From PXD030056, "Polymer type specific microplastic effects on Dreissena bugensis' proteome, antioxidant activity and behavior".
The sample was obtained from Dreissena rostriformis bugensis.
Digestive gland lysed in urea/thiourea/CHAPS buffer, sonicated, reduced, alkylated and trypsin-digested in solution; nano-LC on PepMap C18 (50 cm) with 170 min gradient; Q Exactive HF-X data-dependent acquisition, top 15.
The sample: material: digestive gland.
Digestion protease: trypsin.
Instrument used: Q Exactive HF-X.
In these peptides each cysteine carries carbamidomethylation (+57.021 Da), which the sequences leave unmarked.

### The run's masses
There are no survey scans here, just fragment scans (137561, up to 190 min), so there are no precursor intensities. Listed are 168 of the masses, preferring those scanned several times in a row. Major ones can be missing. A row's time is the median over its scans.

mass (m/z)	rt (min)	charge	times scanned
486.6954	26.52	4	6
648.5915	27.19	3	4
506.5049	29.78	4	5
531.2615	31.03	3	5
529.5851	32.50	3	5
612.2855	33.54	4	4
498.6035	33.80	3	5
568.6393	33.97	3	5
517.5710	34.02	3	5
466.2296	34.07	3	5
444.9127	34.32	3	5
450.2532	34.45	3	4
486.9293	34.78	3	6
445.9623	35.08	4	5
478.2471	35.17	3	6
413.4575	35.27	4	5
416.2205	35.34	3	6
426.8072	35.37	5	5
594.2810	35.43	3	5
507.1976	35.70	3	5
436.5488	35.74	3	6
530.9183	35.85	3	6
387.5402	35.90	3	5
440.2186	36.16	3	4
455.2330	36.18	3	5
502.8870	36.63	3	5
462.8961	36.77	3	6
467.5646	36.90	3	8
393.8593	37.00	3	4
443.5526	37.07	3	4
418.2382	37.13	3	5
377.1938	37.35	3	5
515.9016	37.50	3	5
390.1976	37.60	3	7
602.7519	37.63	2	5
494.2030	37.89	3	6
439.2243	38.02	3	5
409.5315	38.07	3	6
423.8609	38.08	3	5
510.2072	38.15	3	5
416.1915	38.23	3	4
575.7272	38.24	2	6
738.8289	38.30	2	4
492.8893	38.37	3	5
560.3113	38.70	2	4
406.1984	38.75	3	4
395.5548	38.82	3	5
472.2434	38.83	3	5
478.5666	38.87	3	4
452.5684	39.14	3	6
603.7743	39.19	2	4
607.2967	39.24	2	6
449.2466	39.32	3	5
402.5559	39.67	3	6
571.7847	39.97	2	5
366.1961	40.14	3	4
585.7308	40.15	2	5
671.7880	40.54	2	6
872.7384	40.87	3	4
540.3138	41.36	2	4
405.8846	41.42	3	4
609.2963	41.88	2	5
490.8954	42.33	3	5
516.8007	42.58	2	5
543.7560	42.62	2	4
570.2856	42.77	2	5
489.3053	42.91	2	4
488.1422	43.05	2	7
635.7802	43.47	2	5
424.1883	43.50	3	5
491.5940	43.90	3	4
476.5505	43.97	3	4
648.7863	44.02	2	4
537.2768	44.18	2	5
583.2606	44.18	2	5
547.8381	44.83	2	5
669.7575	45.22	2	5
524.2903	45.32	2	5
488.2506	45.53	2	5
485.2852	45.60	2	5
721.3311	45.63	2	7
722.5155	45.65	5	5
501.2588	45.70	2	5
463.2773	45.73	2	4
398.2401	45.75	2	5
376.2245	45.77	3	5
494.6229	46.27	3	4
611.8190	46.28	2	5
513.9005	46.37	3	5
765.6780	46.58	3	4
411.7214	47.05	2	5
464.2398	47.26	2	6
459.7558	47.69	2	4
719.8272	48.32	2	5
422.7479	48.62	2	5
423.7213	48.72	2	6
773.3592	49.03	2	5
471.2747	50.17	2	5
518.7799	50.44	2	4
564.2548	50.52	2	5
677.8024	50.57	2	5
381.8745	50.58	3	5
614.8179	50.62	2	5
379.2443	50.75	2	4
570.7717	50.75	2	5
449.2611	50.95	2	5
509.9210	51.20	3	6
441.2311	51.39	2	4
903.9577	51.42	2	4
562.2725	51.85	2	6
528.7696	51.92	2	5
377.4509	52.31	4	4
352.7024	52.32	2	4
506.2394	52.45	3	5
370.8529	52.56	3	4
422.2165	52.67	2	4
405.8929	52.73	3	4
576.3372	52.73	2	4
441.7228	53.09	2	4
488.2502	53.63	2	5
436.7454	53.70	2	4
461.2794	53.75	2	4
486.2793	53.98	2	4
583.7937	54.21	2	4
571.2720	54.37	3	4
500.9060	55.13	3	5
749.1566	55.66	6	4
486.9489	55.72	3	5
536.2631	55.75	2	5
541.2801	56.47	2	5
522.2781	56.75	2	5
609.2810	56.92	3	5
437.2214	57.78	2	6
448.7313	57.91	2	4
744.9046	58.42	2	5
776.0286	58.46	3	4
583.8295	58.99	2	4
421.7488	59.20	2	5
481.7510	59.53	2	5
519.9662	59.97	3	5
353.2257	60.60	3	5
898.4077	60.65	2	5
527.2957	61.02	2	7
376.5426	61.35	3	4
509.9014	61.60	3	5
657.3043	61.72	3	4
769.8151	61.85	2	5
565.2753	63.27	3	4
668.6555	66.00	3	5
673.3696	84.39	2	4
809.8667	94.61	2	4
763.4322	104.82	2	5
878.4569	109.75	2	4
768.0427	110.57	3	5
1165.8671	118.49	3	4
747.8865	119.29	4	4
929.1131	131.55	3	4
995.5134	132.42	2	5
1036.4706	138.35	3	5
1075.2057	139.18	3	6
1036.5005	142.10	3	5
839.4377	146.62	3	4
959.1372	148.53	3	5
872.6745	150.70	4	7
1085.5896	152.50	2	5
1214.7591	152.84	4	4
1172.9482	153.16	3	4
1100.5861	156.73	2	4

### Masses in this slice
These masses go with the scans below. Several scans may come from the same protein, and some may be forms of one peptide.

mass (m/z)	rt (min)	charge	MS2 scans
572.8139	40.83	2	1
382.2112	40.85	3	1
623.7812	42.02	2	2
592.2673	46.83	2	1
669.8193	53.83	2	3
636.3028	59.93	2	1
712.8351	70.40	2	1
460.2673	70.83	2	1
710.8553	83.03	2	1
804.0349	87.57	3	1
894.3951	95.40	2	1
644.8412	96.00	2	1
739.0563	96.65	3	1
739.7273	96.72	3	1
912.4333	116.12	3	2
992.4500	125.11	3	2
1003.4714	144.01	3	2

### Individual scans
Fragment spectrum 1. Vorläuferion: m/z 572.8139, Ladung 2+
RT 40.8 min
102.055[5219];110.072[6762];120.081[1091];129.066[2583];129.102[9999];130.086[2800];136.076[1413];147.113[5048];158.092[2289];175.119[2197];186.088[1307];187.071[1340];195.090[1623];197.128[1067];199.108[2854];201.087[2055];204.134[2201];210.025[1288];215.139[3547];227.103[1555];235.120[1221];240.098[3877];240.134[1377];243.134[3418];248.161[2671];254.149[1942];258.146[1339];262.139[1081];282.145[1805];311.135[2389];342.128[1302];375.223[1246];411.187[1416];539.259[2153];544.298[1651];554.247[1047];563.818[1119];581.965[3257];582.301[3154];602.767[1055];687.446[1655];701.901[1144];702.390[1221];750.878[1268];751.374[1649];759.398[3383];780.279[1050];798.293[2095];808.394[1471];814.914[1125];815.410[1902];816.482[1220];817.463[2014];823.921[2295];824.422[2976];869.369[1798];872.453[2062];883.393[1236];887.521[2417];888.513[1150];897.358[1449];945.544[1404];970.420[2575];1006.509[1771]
Assignments: 147.113 is y1+ +K, 262.139 is y2+ +D, 375.223 is y3+ +L, 687.446 is y6+ +IAK, 816.482 is y7+ +E, 887.521 is y8+ +A, 129.102 is y1-H2O+, 130.086 is y1-NH3+, 240.098 is b2-H2O+, 311.135 is b3-H2O+, 554.247 is b5-NH3+, 102.055 is a1+
Interpretation: EQAEIAKLDK
Probability correct: 0.99
Source protein: Homeobox domain-containing protein (DPMN_109000, A0A9D4K9H3, Dreissena polymorpha)

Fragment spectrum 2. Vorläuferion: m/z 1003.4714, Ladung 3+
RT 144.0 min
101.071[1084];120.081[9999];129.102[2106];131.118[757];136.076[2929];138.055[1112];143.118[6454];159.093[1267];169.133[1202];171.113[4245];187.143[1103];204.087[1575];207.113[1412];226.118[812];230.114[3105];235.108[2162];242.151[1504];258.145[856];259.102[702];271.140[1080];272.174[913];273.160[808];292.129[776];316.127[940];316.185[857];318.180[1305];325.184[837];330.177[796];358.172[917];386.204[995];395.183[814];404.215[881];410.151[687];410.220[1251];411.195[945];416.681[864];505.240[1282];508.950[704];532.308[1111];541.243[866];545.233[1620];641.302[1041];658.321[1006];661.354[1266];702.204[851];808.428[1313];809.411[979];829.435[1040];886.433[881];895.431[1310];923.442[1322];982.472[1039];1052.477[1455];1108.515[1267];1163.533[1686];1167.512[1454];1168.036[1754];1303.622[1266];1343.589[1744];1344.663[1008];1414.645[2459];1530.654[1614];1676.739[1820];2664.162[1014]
Assignments: 404.215 is y3+ +QEK, 532.308 is y4+ +K, 661.354 is y5+ +E, 808.428 is y6+ +F, 923.442 is y7+ +D, 1052.477 is y8+ +E, 1343.589 is y10+ +YQ, 1414.645 is y11+ +A, 1676.739 is y13+ +FD, 895.431 is y14++ +I, 1167.512 is y18++, 171.113 is b2+ +AV, 318.180 is b3+ +F, 129.102 is y1-H2O+, 258.145 is y2-H2O+, 386.204 is y3-H2O+, 1163.533 is y9-NH3+, 1108.515 is y17-NH3++, 658.321 is b7-NH3+, 886.433 is b9-H2O+, 143.118 is a2+, 207.113 is internal FS-CO, 230.114 is internal TQ, 235.108 is internal FS, 259.102 is internal SGN, 271.140 is internal GNV, 292.129 is internal YQ, 316.127 is internal WE, 358.172 is internal SGNV, 545.233 is internal TQWE, 101.071 is imm Q, 120.081 is imm F, 136.076 is imm Y, 159.093 is imm W
Interpretation: AVFSGNVTQWEIFDAYQEDFEKQEK
Probability correct: 0.99
Source protein: Homeobox domain-containing protein (DPMN_109000, A0A9D4K9H3, Dreissena polymorpha)

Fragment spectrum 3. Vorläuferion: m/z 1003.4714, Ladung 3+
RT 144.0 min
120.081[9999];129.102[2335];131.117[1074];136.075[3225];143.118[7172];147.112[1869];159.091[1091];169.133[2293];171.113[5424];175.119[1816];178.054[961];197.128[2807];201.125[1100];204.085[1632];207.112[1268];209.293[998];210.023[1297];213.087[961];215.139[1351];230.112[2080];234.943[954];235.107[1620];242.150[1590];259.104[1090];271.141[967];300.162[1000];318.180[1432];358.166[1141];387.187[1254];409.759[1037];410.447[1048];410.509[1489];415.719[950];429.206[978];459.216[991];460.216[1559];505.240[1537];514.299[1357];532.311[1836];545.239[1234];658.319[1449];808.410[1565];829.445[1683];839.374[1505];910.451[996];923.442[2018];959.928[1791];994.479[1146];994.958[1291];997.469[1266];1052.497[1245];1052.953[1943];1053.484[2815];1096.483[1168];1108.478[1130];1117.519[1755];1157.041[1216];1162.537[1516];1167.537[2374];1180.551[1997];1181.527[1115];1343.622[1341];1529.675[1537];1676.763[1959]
Same precursor as scan 2 and at about the same time. Shared peaks include that scan's b2+, b3+, y4+, y6+, y7+, y8+, y13+ and y18++.
Assignments: 147.112 is y1+ +K, 532.311 is y4+ +KQE, 808.410 is y6+ +FE, 923.442 is y7+ +D, 1052.497 is y8+ +E, 1180.551 is y9+ +Q, 1343.622 is y10+ +Y, 1529.675 is y12+ +DA, 1676.763 is y13+ +F, 959.928 is y15++ +EI, 1167.537 is y18++ +TQW, 171.113 is b2+ +AV, 318.180 is b3+ +F, 129.102 is y1-H2O+, 387.187 is y3-NH3+, 514.299 is y4-H2O+, 1162.537 is y9-H2O+, 1108.478 is y17-NH3++, 658.319 is b7-NH3+, 143.118 is a2+, 997.469 is parent-H2O+++, 201.125 is internal VT, 207.112 is internal FS-CO, 230.112 is internal TQ, 235.107 is internal FS, 259.104 is internal SGN, 271.141 is internal GNV, 545.239 is internal TQWE, 120.081 is imm F, 136.075 is imm Y, 159.091 is imm W
Interpretation: AVFSGNVTQWEIFDAYQEDFEKQEK
Probability correct: 0.99
Source protein: Homeobox domain-containing protein (DPMN_109000, A0A9D4K9H3, Dreissena polymorpha)

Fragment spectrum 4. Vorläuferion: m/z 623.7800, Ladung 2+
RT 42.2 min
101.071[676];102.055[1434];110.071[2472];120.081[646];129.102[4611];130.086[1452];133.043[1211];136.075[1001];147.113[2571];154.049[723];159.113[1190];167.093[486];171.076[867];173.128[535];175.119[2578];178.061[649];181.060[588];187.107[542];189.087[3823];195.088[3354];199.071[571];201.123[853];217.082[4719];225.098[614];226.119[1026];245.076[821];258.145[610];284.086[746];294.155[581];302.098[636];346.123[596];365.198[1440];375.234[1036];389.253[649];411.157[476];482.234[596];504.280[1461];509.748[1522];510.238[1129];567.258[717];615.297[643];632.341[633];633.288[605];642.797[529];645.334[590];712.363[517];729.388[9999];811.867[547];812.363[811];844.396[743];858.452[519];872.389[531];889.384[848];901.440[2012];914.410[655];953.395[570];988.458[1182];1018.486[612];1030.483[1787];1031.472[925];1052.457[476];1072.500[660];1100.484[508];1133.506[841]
Assignments: 175.119 is y1+ +R, 375.234 is y3+ +SL, 504.280 is y4+ +E, 632.341 is y5+ +Q, 729.388 is y6+ +P, 365.198 is y6++, 901.440 is y8+ +GD, 1030.483 is y9+ +E, 217.082 is b2+ +SE, 346.123 is b3+ +E, 712.363 is y6-NH3+, 199.071 is b2-H2O+, 189.087 is a2+, 284.086 is internal EGD-H2O, 302.098 is internal EGD, 101.071 is imm Q, 102.055 is imm E
Interpretation: SEEGDPQESLR
Probability correct: 0.99
Source protein: Translation initiation factor eIF2B subunit beta (DPMN_092743, A0A9D4R0G2, Dreissena polymorpha)

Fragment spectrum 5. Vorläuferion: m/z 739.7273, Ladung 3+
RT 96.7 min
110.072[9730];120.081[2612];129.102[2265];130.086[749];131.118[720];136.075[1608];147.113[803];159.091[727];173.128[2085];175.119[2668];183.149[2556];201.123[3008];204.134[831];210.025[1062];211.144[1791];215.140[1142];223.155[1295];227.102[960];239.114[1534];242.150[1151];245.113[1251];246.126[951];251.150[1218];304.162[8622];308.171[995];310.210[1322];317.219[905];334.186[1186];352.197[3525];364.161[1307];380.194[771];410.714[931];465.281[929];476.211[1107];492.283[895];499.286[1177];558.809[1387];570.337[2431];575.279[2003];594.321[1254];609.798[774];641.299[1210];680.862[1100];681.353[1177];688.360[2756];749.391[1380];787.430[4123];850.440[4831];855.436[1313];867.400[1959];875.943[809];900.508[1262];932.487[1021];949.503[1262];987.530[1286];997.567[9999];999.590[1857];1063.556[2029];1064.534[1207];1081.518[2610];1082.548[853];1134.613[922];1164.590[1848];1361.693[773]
Assignments: 175.119 is y1+ +R, 304.162 is y2+ +E, 476.211 is y4+ +GD, 575.279 is y5+ +V, 688.360 is y6+ +I, 787.430 is y7+ +V, 900.508 is y8+ +I, 997.567 is y9+ +P, 499.286 is y9++, 1134.613 is y10+ +H, 680.862 is y12++ +PE, 875.943 is y15++ +EFN, 932.487 is y16++ +L, 215.140 is b2+ +LT, 352.197 is b3+ +H, 465.281 is b4+ +L, 594.321 is b5+ +E, 855.436 is b7+ +FN, 1081.518 is b9+ +PE, 609.798 is b10++ +H, 558.809 is y10-H2O++, 334.186 is b3-H2O+, 183.149 is internal PI-CO, 211.144 is internal PI, 223.155 is internal HL-CO, 227.102 is internal PE, 239.114 is internal TH, 251.150 is internal HL, 310.210 is internal PIV, 364.161 is internal PEH, 380.194 is internal HLE, 110.072 is imm H, 120.081 is imm F
Interpretation: LTHLEFNPEHPIVIVGDER as its M+2 isotope
Probability correct: 0.99
Source protein: Homeobox domain-containing protein (DPMN_109000, A0A9D4K9H3, Dreissena polymorpha)

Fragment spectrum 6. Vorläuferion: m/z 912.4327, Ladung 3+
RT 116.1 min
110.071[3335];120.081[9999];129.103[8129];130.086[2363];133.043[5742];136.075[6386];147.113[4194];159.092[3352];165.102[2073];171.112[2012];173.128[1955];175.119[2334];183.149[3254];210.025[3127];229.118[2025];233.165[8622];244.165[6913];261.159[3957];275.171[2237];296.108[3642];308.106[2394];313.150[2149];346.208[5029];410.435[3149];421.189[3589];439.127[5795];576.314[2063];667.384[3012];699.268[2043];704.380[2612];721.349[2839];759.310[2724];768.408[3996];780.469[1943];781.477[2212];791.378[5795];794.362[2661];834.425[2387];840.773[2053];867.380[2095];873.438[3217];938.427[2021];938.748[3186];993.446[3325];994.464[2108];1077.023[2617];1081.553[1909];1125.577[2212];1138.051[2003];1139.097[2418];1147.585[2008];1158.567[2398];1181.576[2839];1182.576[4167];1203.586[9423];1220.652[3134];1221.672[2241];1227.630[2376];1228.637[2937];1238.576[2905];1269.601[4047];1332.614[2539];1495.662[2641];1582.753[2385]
Assignments: 147.113 is y1+ +K, 275.171 is y2+ +Q, 346.208 is y3+ +A, 576.314 is y5+ +MV, 704.380 is y6+ +Q, 993.446 is y8+ +CE, 1203.586 is y10+ +PL, 1332.614 is y11+ +E, 261.159 is b2+ +LF, 421.189 is b3+ +C, 129.103 is y1-H2O+, 130.086 is y1-NH3+, 233.165 is a2+, 439.127 is internal CYD, 759.310 is internal PLCEQM, 120.081 is imm F, 133.043 is imm C(cam), 136.075 is imm Y
Interpretation: LFCYDLSVNKYEPLCEQMVAQK
Probability correct: 0.99
Source protein: Homeobox domain-containing protein (DPMN_109000, A0A9D4K9H3, Dreissena polymorpha)

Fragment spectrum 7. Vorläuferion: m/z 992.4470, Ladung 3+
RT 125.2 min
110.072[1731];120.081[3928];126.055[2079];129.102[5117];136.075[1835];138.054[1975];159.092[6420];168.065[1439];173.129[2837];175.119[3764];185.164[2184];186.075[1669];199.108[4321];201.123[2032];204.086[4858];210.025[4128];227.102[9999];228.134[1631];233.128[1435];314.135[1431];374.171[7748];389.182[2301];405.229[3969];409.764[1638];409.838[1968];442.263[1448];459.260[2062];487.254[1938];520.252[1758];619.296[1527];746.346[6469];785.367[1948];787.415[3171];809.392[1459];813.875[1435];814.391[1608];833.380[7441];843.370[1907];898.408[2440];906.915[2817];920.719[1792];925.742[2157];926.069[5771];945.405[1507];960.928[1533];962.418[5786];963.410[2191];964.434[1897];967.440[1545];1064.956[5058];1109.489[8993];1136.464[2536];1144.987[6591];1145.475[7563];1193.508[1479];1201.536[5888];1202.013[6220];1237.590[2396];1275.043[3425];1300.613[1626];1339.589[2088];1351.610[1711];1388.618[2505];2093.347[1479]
Assignments: 175.119 is y1+ +R, 405.229 is y3+ +VM, 520.252 is y4+ +D, 746.346 is y6+ +PE, 833.380 is y7+ +S, 962.418 is y8+ +E, 1109.489 is y9+ +F, 1237.590 is y10+ +K, 619.296 is y10++, 1351.610 is y11+ +N, 785.367 is y13++ +AF, 906.915 is y15++ +QD, 964.434 is y16++ +D, 1064.956 is y18++ +SN, 1144.987 is y19++ +C, 1201.536 is y20++ +L, 1275.043 is y21++ +F, 1339.589 is y22++ +E, 925.742 is y23+++ +P, 201.123 is b2+ +LS, 945.405 is y8-NH3+, 898.408 is y15-NH3++, 1136.464 is y19-NH3++, 1145.475 is b10-H2O+, 173.129 is a2+, 199.108 is internal PE-CO, 227.102 is internal PE, 314.135 is internal SPE, 374.171 is internal PEF, 487.254 is internal PEFL, 120.081 is imm F, 926.069 is y23+++ isotope
Interpretation: LSPEFLCSNDQDAFNKFESPEDVMR
Probability correct: 0.99
Source protein: Translation initiation factor eIF2B subunit beta (DPMN_092743, A0A9D4R0G2, Dreissena polymorpha)

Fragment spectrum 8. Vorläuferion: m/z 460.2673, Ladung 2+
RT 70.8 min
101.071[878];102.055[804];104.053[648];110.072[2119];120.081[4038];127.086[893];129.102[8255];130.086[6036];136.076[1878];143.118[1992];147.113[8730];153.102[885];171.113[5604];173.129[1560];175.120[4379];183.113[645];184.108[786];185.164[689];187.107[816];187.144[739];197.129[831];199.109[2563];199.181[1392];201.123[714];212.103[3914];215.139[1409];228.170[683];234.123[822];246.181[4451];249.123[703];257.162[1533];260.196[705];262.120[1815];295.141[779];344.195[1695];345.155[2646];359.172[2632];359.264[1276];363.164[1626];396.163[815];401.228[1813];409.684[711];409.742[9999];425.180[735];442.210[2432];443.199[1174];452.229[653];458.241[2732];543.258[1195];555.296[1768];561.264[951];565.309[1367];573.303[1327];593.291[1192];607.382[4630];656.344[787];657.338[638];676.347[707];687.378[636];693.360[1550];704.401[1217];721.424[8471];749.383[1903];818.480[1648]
Assignments: 147.113 is y1+ +K, 246.181 is y2+ +V, 359.264 is y3+ +I, 607.382 is y5+ +FT, 721.424 is y6+ +N, 818.480 is y7+ +P, 409.742 is y7++, 199.109 is b2+ +TP, 561.264 is b5+ +NFT, 129.102 is y1-H2O+, 130.086 is y1-NH3+, 228.170 is y2-H2O+, 704.401 is y6-NH3+, 401.228 is y7-NH3++, 295.141 is b3-H2O+, 442.210 is b4-H2O+, 543.258 is b5-H2O+, 656.344 is b6-H2O+, 171.113 is a2+, 184.108 is internal PN-CO, 187.144 is internal TI-CO, 197.129 is internal TI-H2O, 212.103 is internal PN, 215.139 is internal TI, 234.123 is internal NF-CO, 249.123 is internal FT, 262.120 is internal NF, 345.155 is internal NFT-H2O, 359.172 is internal PNF, 363.164 is internal NFT, 573.303 is internal PNFTI, 120.081 is imm F
Interpretation: TPNFTIVK
Probability correct: 0.99
Source protein: Troponin T (DPMN_000689, A0A9D4RQ62, Dreissena polymorpha)

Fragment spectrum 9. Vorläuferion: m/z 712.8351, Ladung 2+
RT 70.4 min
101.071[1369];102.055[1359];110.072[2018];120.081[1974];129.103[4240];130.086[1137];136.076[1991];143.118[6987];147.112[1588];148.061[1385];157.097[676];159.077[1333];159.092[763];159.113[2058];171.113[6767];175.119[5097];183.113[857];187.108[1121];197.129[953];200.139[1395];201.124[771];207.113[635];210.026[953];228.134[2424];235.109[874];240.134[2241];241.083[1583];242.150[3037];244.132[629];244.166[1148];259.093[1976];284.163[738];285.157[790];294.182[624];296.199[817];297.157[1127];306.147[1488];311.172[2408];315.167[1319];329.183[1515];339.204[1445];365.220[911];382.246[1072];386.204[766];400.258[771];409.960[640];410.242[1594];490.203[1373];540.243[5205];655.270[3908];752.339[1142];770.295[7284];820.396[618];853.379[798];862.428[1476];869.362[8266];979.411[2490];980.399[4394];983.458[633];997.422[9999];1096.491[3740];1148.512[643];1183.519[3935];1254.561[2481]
Assignments: 175.119 is y1+ +R, 540.243 is y4+ +SYD, 655.270 is y5+ +D, 770.295 is y6+ +D, 869.362 is y7+ +V, 997.422 is y8+ +Q, 1096.491 is y9+ +V, 1183.519 is y10+ +S, 1254.561 is y11+ +A, 171.113 is b2+ +GI, 242.150 is b3+ +A, 329.183 is b4+ +S, 979.411 is y8-H2O+, 980.399 is y8-NH3+, 311.172 is b4-H2O+, 410.242 is b5-H2O+, 143.118 is a2+, 159.077 is internal AS, 159.113 is internal SV-CO, 187.108 is internal SV, 200.139 is internal VQ-CO, 228.134 is internal VQ, 297.157 is internal SVQ-H2O, 315.167 is internal SVQ, 386.204 is internal ASVQ, 101.071 is imm Q, 136.076 is imm Y
Interpretation: GIASVQVDDSYDR
Probability correct: 0.99
Source protein: Troponin T (DPMN_000689, A0A9D4RQ62, Dreissena polymorpha)

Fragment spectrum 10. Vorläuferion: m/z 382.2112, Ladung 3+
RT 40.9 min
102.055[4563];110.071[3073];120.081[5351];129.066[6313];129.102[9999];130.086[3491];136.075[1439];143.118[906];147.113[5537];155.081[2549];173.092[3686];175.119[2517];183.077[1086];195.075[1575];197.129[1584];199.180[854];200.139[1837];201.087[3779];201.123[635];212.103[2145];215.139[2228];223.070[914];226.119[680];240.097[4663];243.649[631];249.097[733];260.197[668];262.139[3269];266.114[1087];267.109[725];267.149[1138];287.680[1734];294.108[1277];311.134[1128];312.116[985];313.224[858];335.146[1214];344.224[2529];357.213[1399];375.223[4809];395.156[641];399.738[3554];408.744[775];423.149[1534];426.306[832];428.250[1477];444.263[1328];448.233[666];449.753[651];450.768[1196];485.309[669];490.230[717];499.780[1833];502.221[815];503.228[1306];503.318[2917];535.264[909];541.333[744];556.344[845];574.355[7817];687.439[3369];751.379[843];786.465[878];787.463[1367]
The same neutral mass as scan 1, at another charge and at about the same time. Recurring here: scan 1's y1+, y2+, y3+ and y6+.
Assignments: 147.113 is y1+ +K, 262.139 is y2+ +D, 375.223 is y3+ +L, 503.318 is y4+ +K, 574.355 is y5+ +A, 287.680 is y5++, 687.439 is y6+ +I, 344.224 is y6++, 408.744 is y7++ +E, 444.263 is y8++ +A, 129.102 is y1-H2O+, 130.086 is y1-NH3+, 357.213 is y3-H2O+, 485.309 is y4-H2O+, 243.649 is y4-NH3++, 556.344 is y5-H2O+, 399.738 is y7-H2O++, 499.780 is y9-NH3++, 240.097 is b2-H2O+, 311.134 is b3-H2O+, 312.116 is b3-NH3+, 102.055 is a1+, 173.092 is internal AE-CO, 183.077 is internal AE-H2O, 200.139 is internal AK, 201.087 is internal AE, 313.224 is internal IAK, 426.306 is internal IAKL, 428.250 is internal AKLD
Interpretation: EQAEIAKLDK
Probability correct: 0.99
Source protein: Homeobox domain-containing protein (DPMN_109000, A0A9D4K9H3, Dreissena polymorpha)

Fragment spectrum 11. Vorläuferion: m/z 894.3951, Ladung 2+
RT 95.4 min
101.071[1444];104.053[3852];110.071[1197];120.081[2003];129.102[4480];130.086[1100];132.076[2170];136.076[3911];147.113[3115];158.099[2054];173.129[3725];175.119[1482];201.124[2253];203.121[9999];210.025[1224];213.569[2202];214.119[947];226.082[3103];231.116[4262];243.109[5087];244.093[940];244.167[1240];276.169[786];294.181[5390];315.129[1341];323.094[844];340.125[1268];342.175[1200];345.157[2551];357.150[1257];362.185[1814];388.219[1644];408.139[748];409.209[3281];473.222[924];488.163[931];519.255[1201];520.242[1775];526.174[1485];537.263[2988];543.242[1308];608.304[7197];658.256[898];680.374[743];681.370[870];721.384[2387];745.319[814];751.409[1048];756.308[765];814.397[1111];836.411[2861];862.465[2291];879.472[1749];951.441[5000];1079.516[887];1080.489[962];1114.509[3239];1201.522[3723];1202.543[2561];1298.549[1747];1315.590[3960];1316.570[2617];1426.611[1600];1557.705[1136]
Assignments: 147.113 is y1+ +K, 294.181 is y2+ +F, 409.209 is y3+ +D, 537.263 is y4+ +Q, 608.304 is y5+ +A, 721.384 is y6+ +I, 836.411 is y7+ +D, 951.441 is y8+ +D, 1114.509 is y9+ +Y, 1201.522 is y10+ +S, 1315.590 is y11+ +N, 1557.705 is y13+ +NQ, 231.116 is b2+ +MV, 345.157 is b3+ +N, 473.222 is b4+ +Q, 129.102 is y1-H2O+, 130.086 is y1-NH3+, 276.169 is y2-H2O+, 519.255 is y4-H2O+, 520.242 is y4-NH3+, 1298.549 is y11-NH3+, 1426.611 is y12-NH3+, 203.121 is a2+, 214.119 is internal VN, 243.109 is internal NQ, 244.093 is internal QD, 315.129 is internal AQD, 342.175 is internal VNQ, 357.150 is internal NQN, 101.071 is imm Q, 104.053 is imm M, 120.081 is imm F, 136.076 is imm Y
Interpretation: MVNQNSYDDIAQDFK
Probability correct: 0.99
Source protein: Homeobox domain-containing protein (DPMN_109000, A0A9D4K9H3, Dreissena polymorpha)

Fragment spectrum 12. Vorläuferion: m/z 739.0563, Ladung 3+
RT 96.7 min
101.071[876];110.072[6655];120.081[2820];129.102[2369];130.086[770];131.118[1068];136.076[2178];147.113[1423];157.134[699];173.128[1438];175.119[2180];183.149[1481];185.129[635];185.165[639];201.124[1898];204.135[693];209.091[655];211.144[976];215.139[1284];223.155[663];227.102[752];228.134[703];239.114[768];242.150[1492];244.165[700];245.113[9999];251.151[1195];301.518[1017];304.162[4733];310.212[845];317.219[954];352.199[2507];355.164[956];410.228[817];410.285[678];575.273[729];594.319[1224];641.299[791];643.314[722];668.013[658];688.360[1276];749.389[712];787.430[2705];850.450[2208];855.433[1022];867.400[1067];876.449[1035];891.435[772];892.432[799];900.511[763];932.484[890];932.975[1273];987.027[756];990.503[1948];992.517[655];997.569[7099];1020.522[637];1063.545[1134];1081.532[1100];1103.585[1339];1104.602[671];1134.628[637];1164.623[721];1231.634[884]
Assignments: 175.119 is y1+ +R, 304.162 is y2+ +E, 575.273 is y5+ +VGD, 688.360 is y6+ +I, 787.430 is y7+ +V, 900.511 is y8+ +I, 997.569 is y9+ +P, 1134.628 is y10+ +H, 932.484 is y16++, 215.139 is b2+ +LT, 352.199 is b3+ +H, 594.319 is b5+ +LE, 855.433 is b7+ +FN, 1081.532 is b9+ +PE, 310.212 is internal PIV, 110.072 is imm H, 120.081 is imm F
Interpretation: LTHLEFNPEHPIVIVGDER
Probability correct: 0.99
Source protein: Homeobox domain-containing protein (DPMN_109000, A0A9D4K9H3, Dreissena polymorpha)

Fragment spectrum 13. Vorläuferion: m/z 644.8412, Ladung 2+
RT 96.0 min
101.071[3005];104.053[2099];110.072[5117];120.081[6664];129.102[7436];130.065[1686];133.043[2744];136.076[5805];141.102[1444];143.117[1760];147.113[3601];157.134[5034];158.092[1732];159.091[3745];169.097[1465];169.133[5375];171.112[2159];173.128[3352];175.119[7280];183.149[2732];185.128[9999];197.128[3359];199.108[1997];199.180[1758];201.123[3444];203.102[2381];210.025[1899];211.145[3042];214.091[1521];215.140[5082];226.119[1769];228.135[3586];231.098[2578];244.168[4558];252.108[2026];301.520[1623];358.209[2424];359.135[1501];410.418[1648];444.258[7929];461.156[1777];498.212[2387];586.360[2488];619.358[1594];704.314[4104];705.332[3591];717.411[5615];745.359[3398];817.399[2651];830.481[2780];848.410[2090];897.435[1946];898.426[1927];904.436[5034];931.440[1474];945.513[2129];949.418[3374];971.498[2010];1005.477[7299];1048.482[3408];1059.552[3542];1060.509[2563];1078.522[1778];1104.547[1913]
Assignments: 147.113 is y1+ +K, 244.168 is y2+ +P, 358.209 is y3+ +N, 704.314 is y5+ +CW, 817.399 is y6+ +L, 904.436 is y7+ +S, 1005.477 is y8+ +T, 1104.547 is y9+ +V, 185.128 is b2+ +LA, 129.102 is y1-H2O+, 157.134 is a2+, 461.156 is internal CWN, 133.043 is imm C(cam), 159.091 is imm W
Interpretation: LAVTSLCWNPK
Probability correct: 0.99
Source protein: Homeobox domain-containing protein (DPMN_109000, A0A9D4K9H3, Dreissena polymorpha)

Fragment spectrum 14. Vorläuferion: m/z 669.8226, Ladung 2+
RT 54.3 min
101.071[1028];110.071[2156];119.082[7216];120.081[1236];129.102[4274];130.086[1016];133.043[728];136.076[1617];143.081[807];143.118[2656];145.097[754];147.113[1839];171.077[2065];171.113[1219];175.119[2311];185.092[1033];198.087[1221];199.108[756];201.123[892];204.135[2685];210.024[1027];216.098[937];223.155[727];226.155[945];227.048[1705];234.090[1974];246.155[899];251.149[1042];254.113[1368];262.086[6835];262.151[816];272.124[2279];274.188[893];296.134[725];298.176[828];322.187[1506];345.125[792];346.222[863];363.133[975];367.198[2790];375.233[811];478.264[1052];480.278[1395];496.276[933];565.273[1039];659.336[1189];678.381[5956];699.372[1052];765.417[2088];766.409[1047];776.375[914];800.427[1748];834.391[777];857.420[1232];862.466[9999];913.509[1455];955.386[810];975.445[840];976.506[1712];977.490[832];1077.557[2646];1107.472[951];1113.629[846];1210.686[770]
Assignments: 147.113 is y1+ +K, 204.135 is y2+ +G, 367.198 is y3+ +Y, 480.278 is y4+ +L, 678.381 is y6+ +PT, 765.417 is y7+ +S, 862.466 is y8+ +P, 976.506 is y9+ +N, 1077.557 is y10+ +T, 262.086 is b2+ +TC, 363.133 is b3+ +T, 129.102 is y1-H2O+, 130.086 is y1-NH3+, 345.125 is b3-H2O+, 234.090 is a2+, 171.113 is internal PT-CO, 185.092 is internal PS, 198.087 is internal TN-H2O, 199.108 is internal PT, 216.098 is internal TN, 496.276 is internal PSPTL, 659.336 is internal PSPTLY, 133.043 is imm C(cam), 136.076 is imm Y
Interpretation: TCTNPSPTLYGK
Probability correct: 0.99
Source protein: C1q domain-containing protein (DPMN_189379, A0A9D4DTF6, Dreissena polymorpha)

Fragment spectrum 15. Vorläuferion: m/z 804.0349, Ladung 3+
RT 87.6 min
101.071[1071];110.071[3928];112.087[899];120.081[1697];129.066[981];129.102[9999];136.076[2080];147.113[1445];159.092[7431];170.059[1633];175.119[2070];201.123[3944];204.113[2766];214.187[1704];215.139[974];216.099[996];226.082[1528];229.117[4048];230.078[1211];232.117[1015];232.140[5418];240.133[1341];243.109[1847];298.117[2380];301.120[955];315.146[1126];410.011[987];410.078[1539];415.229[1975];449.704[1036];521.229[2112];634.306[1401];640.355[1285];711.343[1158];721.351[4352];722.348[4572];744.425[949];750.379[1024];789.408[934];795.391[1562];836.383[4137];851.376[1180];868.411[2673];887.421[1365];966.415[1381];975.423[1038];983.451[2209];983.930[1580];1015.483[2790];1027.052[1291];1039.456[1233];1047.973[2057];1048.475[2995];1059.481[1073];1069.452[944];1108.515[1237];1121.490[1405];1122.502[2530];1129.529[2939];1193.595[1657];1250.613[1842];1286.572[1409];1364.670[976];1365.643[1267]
Assignments: 175.119 is y1+ +R, 232.140 is y2+ +G, 521.229 is y5+ +SSD, 634.306 is y6+ +I, 721.351 is y7+ +S, 868.411 is y8+ +F, 1015.483 is y9+ +F, 1129.529 is y10+ +N, 983.930 is y17++, 1047.973 is y18++ +K, 315.146 is b2+ +WQ, 851.376 is y8-NH3+, 975.423 is y17-NH3++, 1039.456 is y18-NH3++, 298.117 is b2-NH3+, 449.704 is b7-NH3++, 101.071 is imm Q, 110.071 is imm H, 112.087 is imm R-NH3, 120.081 is imm F, 159.092 is imm W, 722.348 is y7+ isotope, 1048.475 is y18++ isotope
Interpretation: WQKDDLENNHNFFSISSDGR as its M+1 isotope
Probability correct: 0.99
Source protein: Homeobox domain-containing protein (DPMN_109000, A0A9D4K9H3, Dreissena polymorpha)

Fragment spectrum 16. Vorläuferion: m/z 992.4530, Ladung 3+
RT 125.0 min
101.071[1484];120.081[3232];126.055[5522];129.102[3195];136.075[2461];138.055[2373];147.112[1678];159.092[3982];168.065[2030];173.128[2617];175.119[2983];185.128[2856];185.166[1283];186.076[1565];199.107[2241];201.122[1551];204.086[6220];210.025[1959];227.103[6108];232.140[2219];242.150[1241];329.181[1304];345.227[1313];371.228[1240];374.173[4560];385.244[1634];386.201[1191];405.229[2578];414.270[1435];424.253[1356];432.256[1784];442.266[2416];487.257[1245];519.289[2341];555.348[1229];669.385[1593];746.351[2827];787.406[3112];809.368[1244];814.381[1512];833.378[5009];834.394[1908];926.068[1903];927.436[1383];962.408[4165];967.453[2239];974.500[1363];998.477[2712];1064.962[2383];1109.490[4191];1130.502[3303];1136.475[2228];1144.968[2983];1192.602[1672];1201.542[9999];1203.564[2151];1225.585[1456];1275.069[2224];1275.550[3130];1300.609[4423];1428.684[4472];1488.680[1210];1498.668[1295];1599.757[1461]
Same precursor as scan 7 and at about the same time. Shared peaks include scan 7's y6+, y7+, y8+, y9+, y18++, y19++, y20++ and y21++.
Assignments: 175.119 is y1+ +R, 405.229 is y3+ +VM, 746.351 is y6+ +PED, 833.378 is y7+ +S, 962.408 is y8+ +E, 1109.490 is y9+ +F, 1064.962 is y18++, 1144.968 is y19++ +C, 1201.542 is y20++ +L, 1275.069 is y21++ +F, 201.122 is b2+ +LS, 1136.475 is y19-NH3++, 173.128 is a2+, 374.173 is internal PEF, 487.257 is internal PEFL, 101.071 is imm Q, 120.081 is imm F
Interpretation: LSPEFLCSNDQDAFNKFESPEDVMR
Probability correct: 0.90
Source protein: Translation initiation factor eIF2B subunit beta (DPMN_092743, A0A9D4R0G2, Dreissena polymorpha)

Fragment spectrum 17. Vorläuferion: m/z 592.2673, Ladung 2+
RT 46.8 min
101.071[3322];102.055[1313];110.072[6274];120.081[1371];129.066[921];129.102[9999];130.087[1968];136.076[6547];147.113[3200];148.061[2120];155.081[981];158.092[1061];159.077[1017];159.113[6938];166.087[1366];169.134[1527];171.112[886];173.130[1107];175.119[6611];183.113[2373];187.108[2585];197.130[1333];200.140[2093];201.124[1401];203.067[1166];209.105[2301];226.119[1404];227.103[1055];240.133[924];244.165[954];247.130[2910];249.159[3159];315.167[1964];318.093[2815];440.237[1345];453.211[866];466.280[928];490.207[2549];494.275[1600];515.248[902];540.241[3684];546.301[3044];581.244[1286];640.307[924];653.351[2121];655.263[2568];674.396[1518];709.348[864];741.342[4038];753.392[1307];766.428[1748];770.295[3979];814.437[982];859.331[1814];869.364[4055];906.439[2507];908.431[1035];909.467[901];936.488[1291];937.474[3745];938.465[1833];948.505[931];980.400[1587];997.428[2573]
Against scan 9, the neutral mass is about 241.14 Da lighter. Recurring here: scan 9's y1+, y4+, y5+, y6+, y7+ and y8+.
Assignments: 175.119 is y1+ +R, 453.211 is y3+ +YD, 540.241 is y4+ +S, 655.263 is y5+ +D, 770.295 is y6+ +D, 869.364 is y7+ +V, 997.428 is y8+ +Q, 187.108 is b2+ +SV, 315.167 is b3+ +Q, 158.092 is y1-NH3+, 980.400 is y8-NH3+, 490.207 is y8-H2O++, 159.113 is a2+, 318.093 is internal DDS, 101.071 is imm Q, 136.076 is imm Y
Interpretation: SVQVDDSYDR
Probability correct: 0.99
Source protein: Troponin T (DPMN_000689, A0A9D4RQ62, Dreissena polymorpha)

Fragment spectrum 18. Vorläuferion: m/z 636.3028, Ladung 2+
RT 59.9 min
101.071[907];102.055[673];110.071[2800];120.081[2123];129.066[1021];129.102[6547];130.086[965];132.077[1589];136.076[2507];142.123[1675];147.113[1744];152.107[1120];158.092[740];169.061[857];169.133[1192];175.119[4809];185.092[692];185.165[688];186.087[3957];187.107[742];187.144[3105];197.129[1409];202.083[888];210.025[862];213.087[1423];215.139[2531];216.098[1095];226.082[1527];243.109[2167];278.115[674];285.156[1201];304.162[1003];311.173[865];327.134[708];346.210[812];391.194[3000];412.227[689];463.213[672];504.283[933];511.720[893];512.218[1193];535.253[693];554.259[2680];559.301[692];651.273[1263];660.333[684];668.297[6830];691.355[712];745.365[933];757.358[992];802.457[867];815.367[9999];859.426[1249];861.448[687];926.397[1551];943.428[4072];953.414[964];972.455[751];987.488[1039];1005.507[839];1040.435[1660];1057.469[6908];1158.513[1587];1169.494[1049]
Assignments: 175.119 is y1+ +R, 304.162 is y2+ +E, 391.194 is y3+ +S, 554.259 is y4+ +Y, 668.297 is y5+ +N, 815.367 is y6+ +F, 943.428 is y7+ +Q, 1057.469 is y8+ +N, 1158.513 is y9+ +T, 215.139 is b2+ +LT, 158.092 is y1-NH3+, 651.273 is y5-NH3+, 926.397 is y7-NH3+, 463.213 is y7-H2O++, 1040.435 is y8-NH3+, 197.129 is b2-H2O+, 311.173 is b3-H2O+, 187.144 is a2+, 216.098 is internal TN, 243.109 is internal NQ, 278.115 is internal NY, 101.071 is imm Q, 102.055 is imm E, 120.081 is imm F, 136.076 is imm Y
Interpretation: LTNQFNYSER
Probability correct: 0.99
Source protein: Homeobox domain-containing protein (DPMN_109000, A0A9D4K9H3, Dreissena polymorpha)

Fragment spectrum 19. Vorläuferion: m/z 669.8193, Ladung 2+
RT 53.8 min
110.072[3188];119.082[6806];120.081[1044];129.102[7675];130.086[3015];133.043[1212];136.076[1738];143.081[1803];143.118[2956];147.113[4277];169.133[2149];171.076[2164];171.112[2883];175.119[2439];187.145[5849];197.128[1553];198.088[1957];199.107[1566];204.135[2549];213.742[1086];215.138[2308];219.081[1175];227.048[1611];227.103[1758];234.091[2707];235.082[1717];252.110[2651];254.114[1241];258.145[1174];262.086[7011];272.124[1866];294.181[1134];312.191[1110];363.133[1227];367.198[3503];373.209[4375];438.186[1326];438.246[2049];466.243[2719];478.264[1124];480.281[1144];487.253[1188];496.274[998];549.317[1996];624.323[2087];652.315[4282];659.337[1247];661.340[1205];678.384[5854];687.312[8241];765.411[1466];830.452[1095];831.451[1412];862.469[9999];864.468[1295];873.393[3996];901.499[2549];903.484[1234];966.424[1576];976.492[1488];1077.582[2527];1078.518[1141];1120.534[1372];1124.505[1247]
Same precursor as scan 14 and at about the same time. Recurring here: scan 14's b3+, y1+, y2+, y3+, y4+, y6+, y7+ and y8+.
Assignments: 147.113 is y1+ +K, 204.135 is y2+ +G, 367.198 is y3+ +Y, 480.281 is y4+ +L, 678.384 is y6+ +PT, 765.411 is y7+ +S, 862.469 is y8+ +P, 262.086 is b2+ +TC, 363.133 is b3+ +T, 129.102 is y1-H2O+, 130.086 is y1-NH3+, 234.091 is a2+, 294.181 is internal PTL-H2O, 312.191 is internal PTL, 496.274 is internal PSPTL, 659.337 is internal PSPTLY, 133.043 is imm C(cam), 136.076 is imm Y
Interpretation: TCTNPSPTLYGK
Probability correct: 0.99
Source protein: C1q domain-containing protein (DPMN_189379, A0A9D4DTF6, Dreissena polymorpha)

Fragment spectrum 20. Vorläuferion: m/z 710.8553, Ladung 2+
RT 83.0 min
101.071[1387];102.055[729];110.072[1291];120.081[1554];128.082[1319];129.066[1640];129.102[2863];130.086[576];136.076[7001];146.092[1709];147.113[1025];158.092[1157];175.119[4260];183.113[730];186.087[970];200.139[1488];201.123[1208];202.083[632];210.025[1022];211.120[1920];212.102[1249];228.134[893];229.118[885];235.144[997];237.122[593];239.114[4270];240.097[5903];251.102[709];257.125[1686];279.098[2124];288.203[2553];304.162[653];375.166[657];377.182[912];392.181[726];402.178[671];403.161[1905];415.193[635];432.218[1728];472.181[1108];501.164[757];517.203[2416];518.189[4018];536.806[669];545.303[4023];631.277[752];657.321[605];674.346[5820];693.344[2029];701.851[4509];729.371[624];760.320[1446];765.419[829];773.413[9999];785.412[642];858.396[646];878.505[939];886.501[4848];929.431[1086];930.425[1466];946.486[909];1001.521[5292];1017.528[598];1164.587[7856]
Assignments: 175.119 is y1+ +R, 304.162 is y2+ +E, 432.218 is y3+ +Q, 545.303 is y4+ +L, 674.346 is y5+ +E, 773.413 is y6+ +V, 886.501 is y7+ +I, 1001.521 is y8+ +D, 1164.587 is y9+ +Y, 257.125 is b2+ +QQ, 158.092 is y1-NH3+, 415.193 is y3-NH3+, 657.321 is y5-NH3+, 239.114 is b2-H2O+, 240.097 is b2-NH3+, 402.178 is b3-H2O+, 403.161 is b3-NH3+, 517.203 is b4-H2O+, 518.189 is b4-NH3+, 631.277 is b5-NH3+, 858.396 is b7-H2O+, 101.071 is a1+, 701.851 is parent-H2O++, 201.123 is internal DI-CO, 229.118 is internal DI, 251.102 is internal YD-CO, 279.098 is internal YD, 392.181 is internal YDI, 102.055 is imm E, 136.076 is imm Y
Interpretation: QQYDIVELQER
Probability correct: 0.99
Source protein: Troponin T (DPMN_000689, A0A9D4RQ62, Dreissena polymorpha)

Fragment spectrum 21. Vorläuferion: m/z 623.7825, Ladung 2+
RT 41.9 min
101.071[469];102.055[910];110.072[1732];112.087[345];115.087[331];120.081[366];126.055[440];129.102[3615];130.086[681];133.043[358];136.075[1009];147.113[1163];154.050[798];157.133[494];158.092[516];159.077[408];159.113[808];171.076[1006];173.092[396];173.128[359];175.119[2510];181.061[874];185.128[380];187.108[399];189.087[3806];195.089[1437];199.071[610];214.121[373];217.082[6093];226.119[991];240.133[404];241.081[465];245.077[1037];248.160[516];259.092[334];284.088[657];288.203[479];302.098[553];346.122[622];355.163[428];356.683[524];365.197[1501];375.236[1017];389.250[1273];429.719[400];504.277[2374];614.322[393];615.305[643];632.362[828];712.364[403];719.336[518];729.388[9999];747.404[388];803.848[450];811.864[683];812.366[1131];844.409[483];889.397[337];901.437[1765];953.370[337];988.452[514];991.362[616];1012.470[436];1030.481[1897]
Same precursor as scan 4 and at about the same time. The peaks in common include scan 4's b3+, y1+, y3+, y4+, y6+, y6++, y8+ and y9+.
Assignments: 175.119 is y1+ +R, 288.203 is y2+ +L, 375.236 is y3+ +S, 504.277 is y4+ +E, 729.388 is y6+ +PQ, 365.197 is y6++, 844.409 is y7+ +D, 901.437 is y8+ +G, 1030.481 is y9+ +E, 217.082 is b2+ +SE, 346.122 is b3+ +E, 158.092 is y1-NH3+, 614.322 is y5-H2O+, 615.305 is y5-NH3+, 712.364 is y6-NH3+, 356.683 is y6-NH3++, 1012.470 is y9-H2O+, 199.071 is b2-H2O+, 189.087 is a2+, 226.119 is internal PQ, 241.081 is internal EE-H2O, 259.092 is internal EE, 284.088 is internal EGD-H2O, 302.098 is internal EGD, 355.163 is internal PQE, 101.071 is imm Q, 102.055 is imm E, 112.087 is imm R-NH3
Interpretation: SEEGDPQESLR
Probability correct: 0.99
Source protein: Translation initiation factor eIF2B subunit beta (DPMN_092743, A0A9D4R0G2, Dreissena polymorpha)

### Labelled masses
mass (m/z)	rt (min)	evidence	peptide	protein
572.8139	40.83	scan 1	EQAEIAKLDK	Homeobox domain-containing protein (A0A9D4K9H3)
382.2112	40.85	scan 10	EQAEIAKLDK	Homeobox domain-containing protein (A0A9D4K9H3)
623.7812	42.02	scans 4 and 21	SEEGDPQESLR	Translation initiation factor eIF2B subunit beta (A0A9D4R0G2)
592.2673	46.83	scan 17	SVQVDDSYDR	Troponin T (A0A9D4RQ62)
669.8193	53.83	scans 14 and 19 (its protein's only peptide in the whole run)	TCTNPSPTLYGK	C1q domain-containing protein (A0A9D4DTF6) (rests on one peptide)
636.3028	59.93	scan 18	LTNQFNYSER	Homeobox domain-containing protein (A0A9D4K9H3)
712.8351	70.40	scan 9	GIASVQVDDSYDR	Troponin T (A0A9D4RQ62)
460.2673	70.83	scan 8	TPNFTIVK	Troponin T (A0A9D4RQ62)
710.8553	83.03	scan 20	QQYDIVELQER	Troponin T (A0A9D4RQ62)
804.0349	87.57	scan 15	WQKDDLENNHNFFSISSDGR as its M+1 isotope	Homeobox domain-containing protein (A0A9D4K9H3)
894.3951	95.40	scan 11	MVNQNSYDDIAQDFK	Homeobox domain-containing protein (A0A9D4K9H3)
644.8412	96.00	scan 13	LAVTSLCWNPK	Homeobox domain-containing protein (A0A9D4K9H3)
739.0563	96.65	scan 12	LTHLEFNPEHPIVIVGDER	Homeobox domain-containing protein (A0A9D4K9H3)
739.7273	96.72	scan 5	LTHLEFNPEHPIVIVGDER as its M+2 isotope	Homeobox domain-containing protein (A0A9D4K9H3)
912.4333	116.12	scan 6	LFCYDLSVNKYEPLCEQMVAQK	Homeobox domain-containing protein (A0A9D4K9H3)
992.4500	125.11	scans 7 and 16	LSPEFLCSNDQDAFNKFESPEDVMR	Translation initiation factor eIF2B subunit beta (A0A9D4R0G2)
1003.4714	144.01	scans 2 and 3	AVFSGNVTQWEIFDAYQEDFEKQEK	Homeobox domain-containing protein (A0A9D4K9H3)

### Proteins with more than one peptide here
- Scans 1, 2, 3, 5, 6, 10, 11, 12, 13, 15 and 18: 8 peptides of Homeobox domain-containing protein (DPMN_109000, A0A9D4K9H3, Dreissena polymorpha). These scans cover residues 537-546, 568-592, 635-649, 679-689, 785-804, 966-987, 992-1010 and 1041-1050 of its 1063 residues.
- Scans 4, 7, 16 and 21: 2 peptides of Translation initiation factor eIF2B subunit beta (DPMN_092743, A0A9D4R0G2, Dreissena polymorpha). These scans cover residues 101-111 and 277-301 of its 356 residues.
- Scans 8, 9, 17 and 20: 4 peptides of Troponin T (DPMN_000689, A0A9D4RQ62, Dreissena polymorpha). These scans cover residues 117-124, 201-211 and 222-234 of its 297 residues.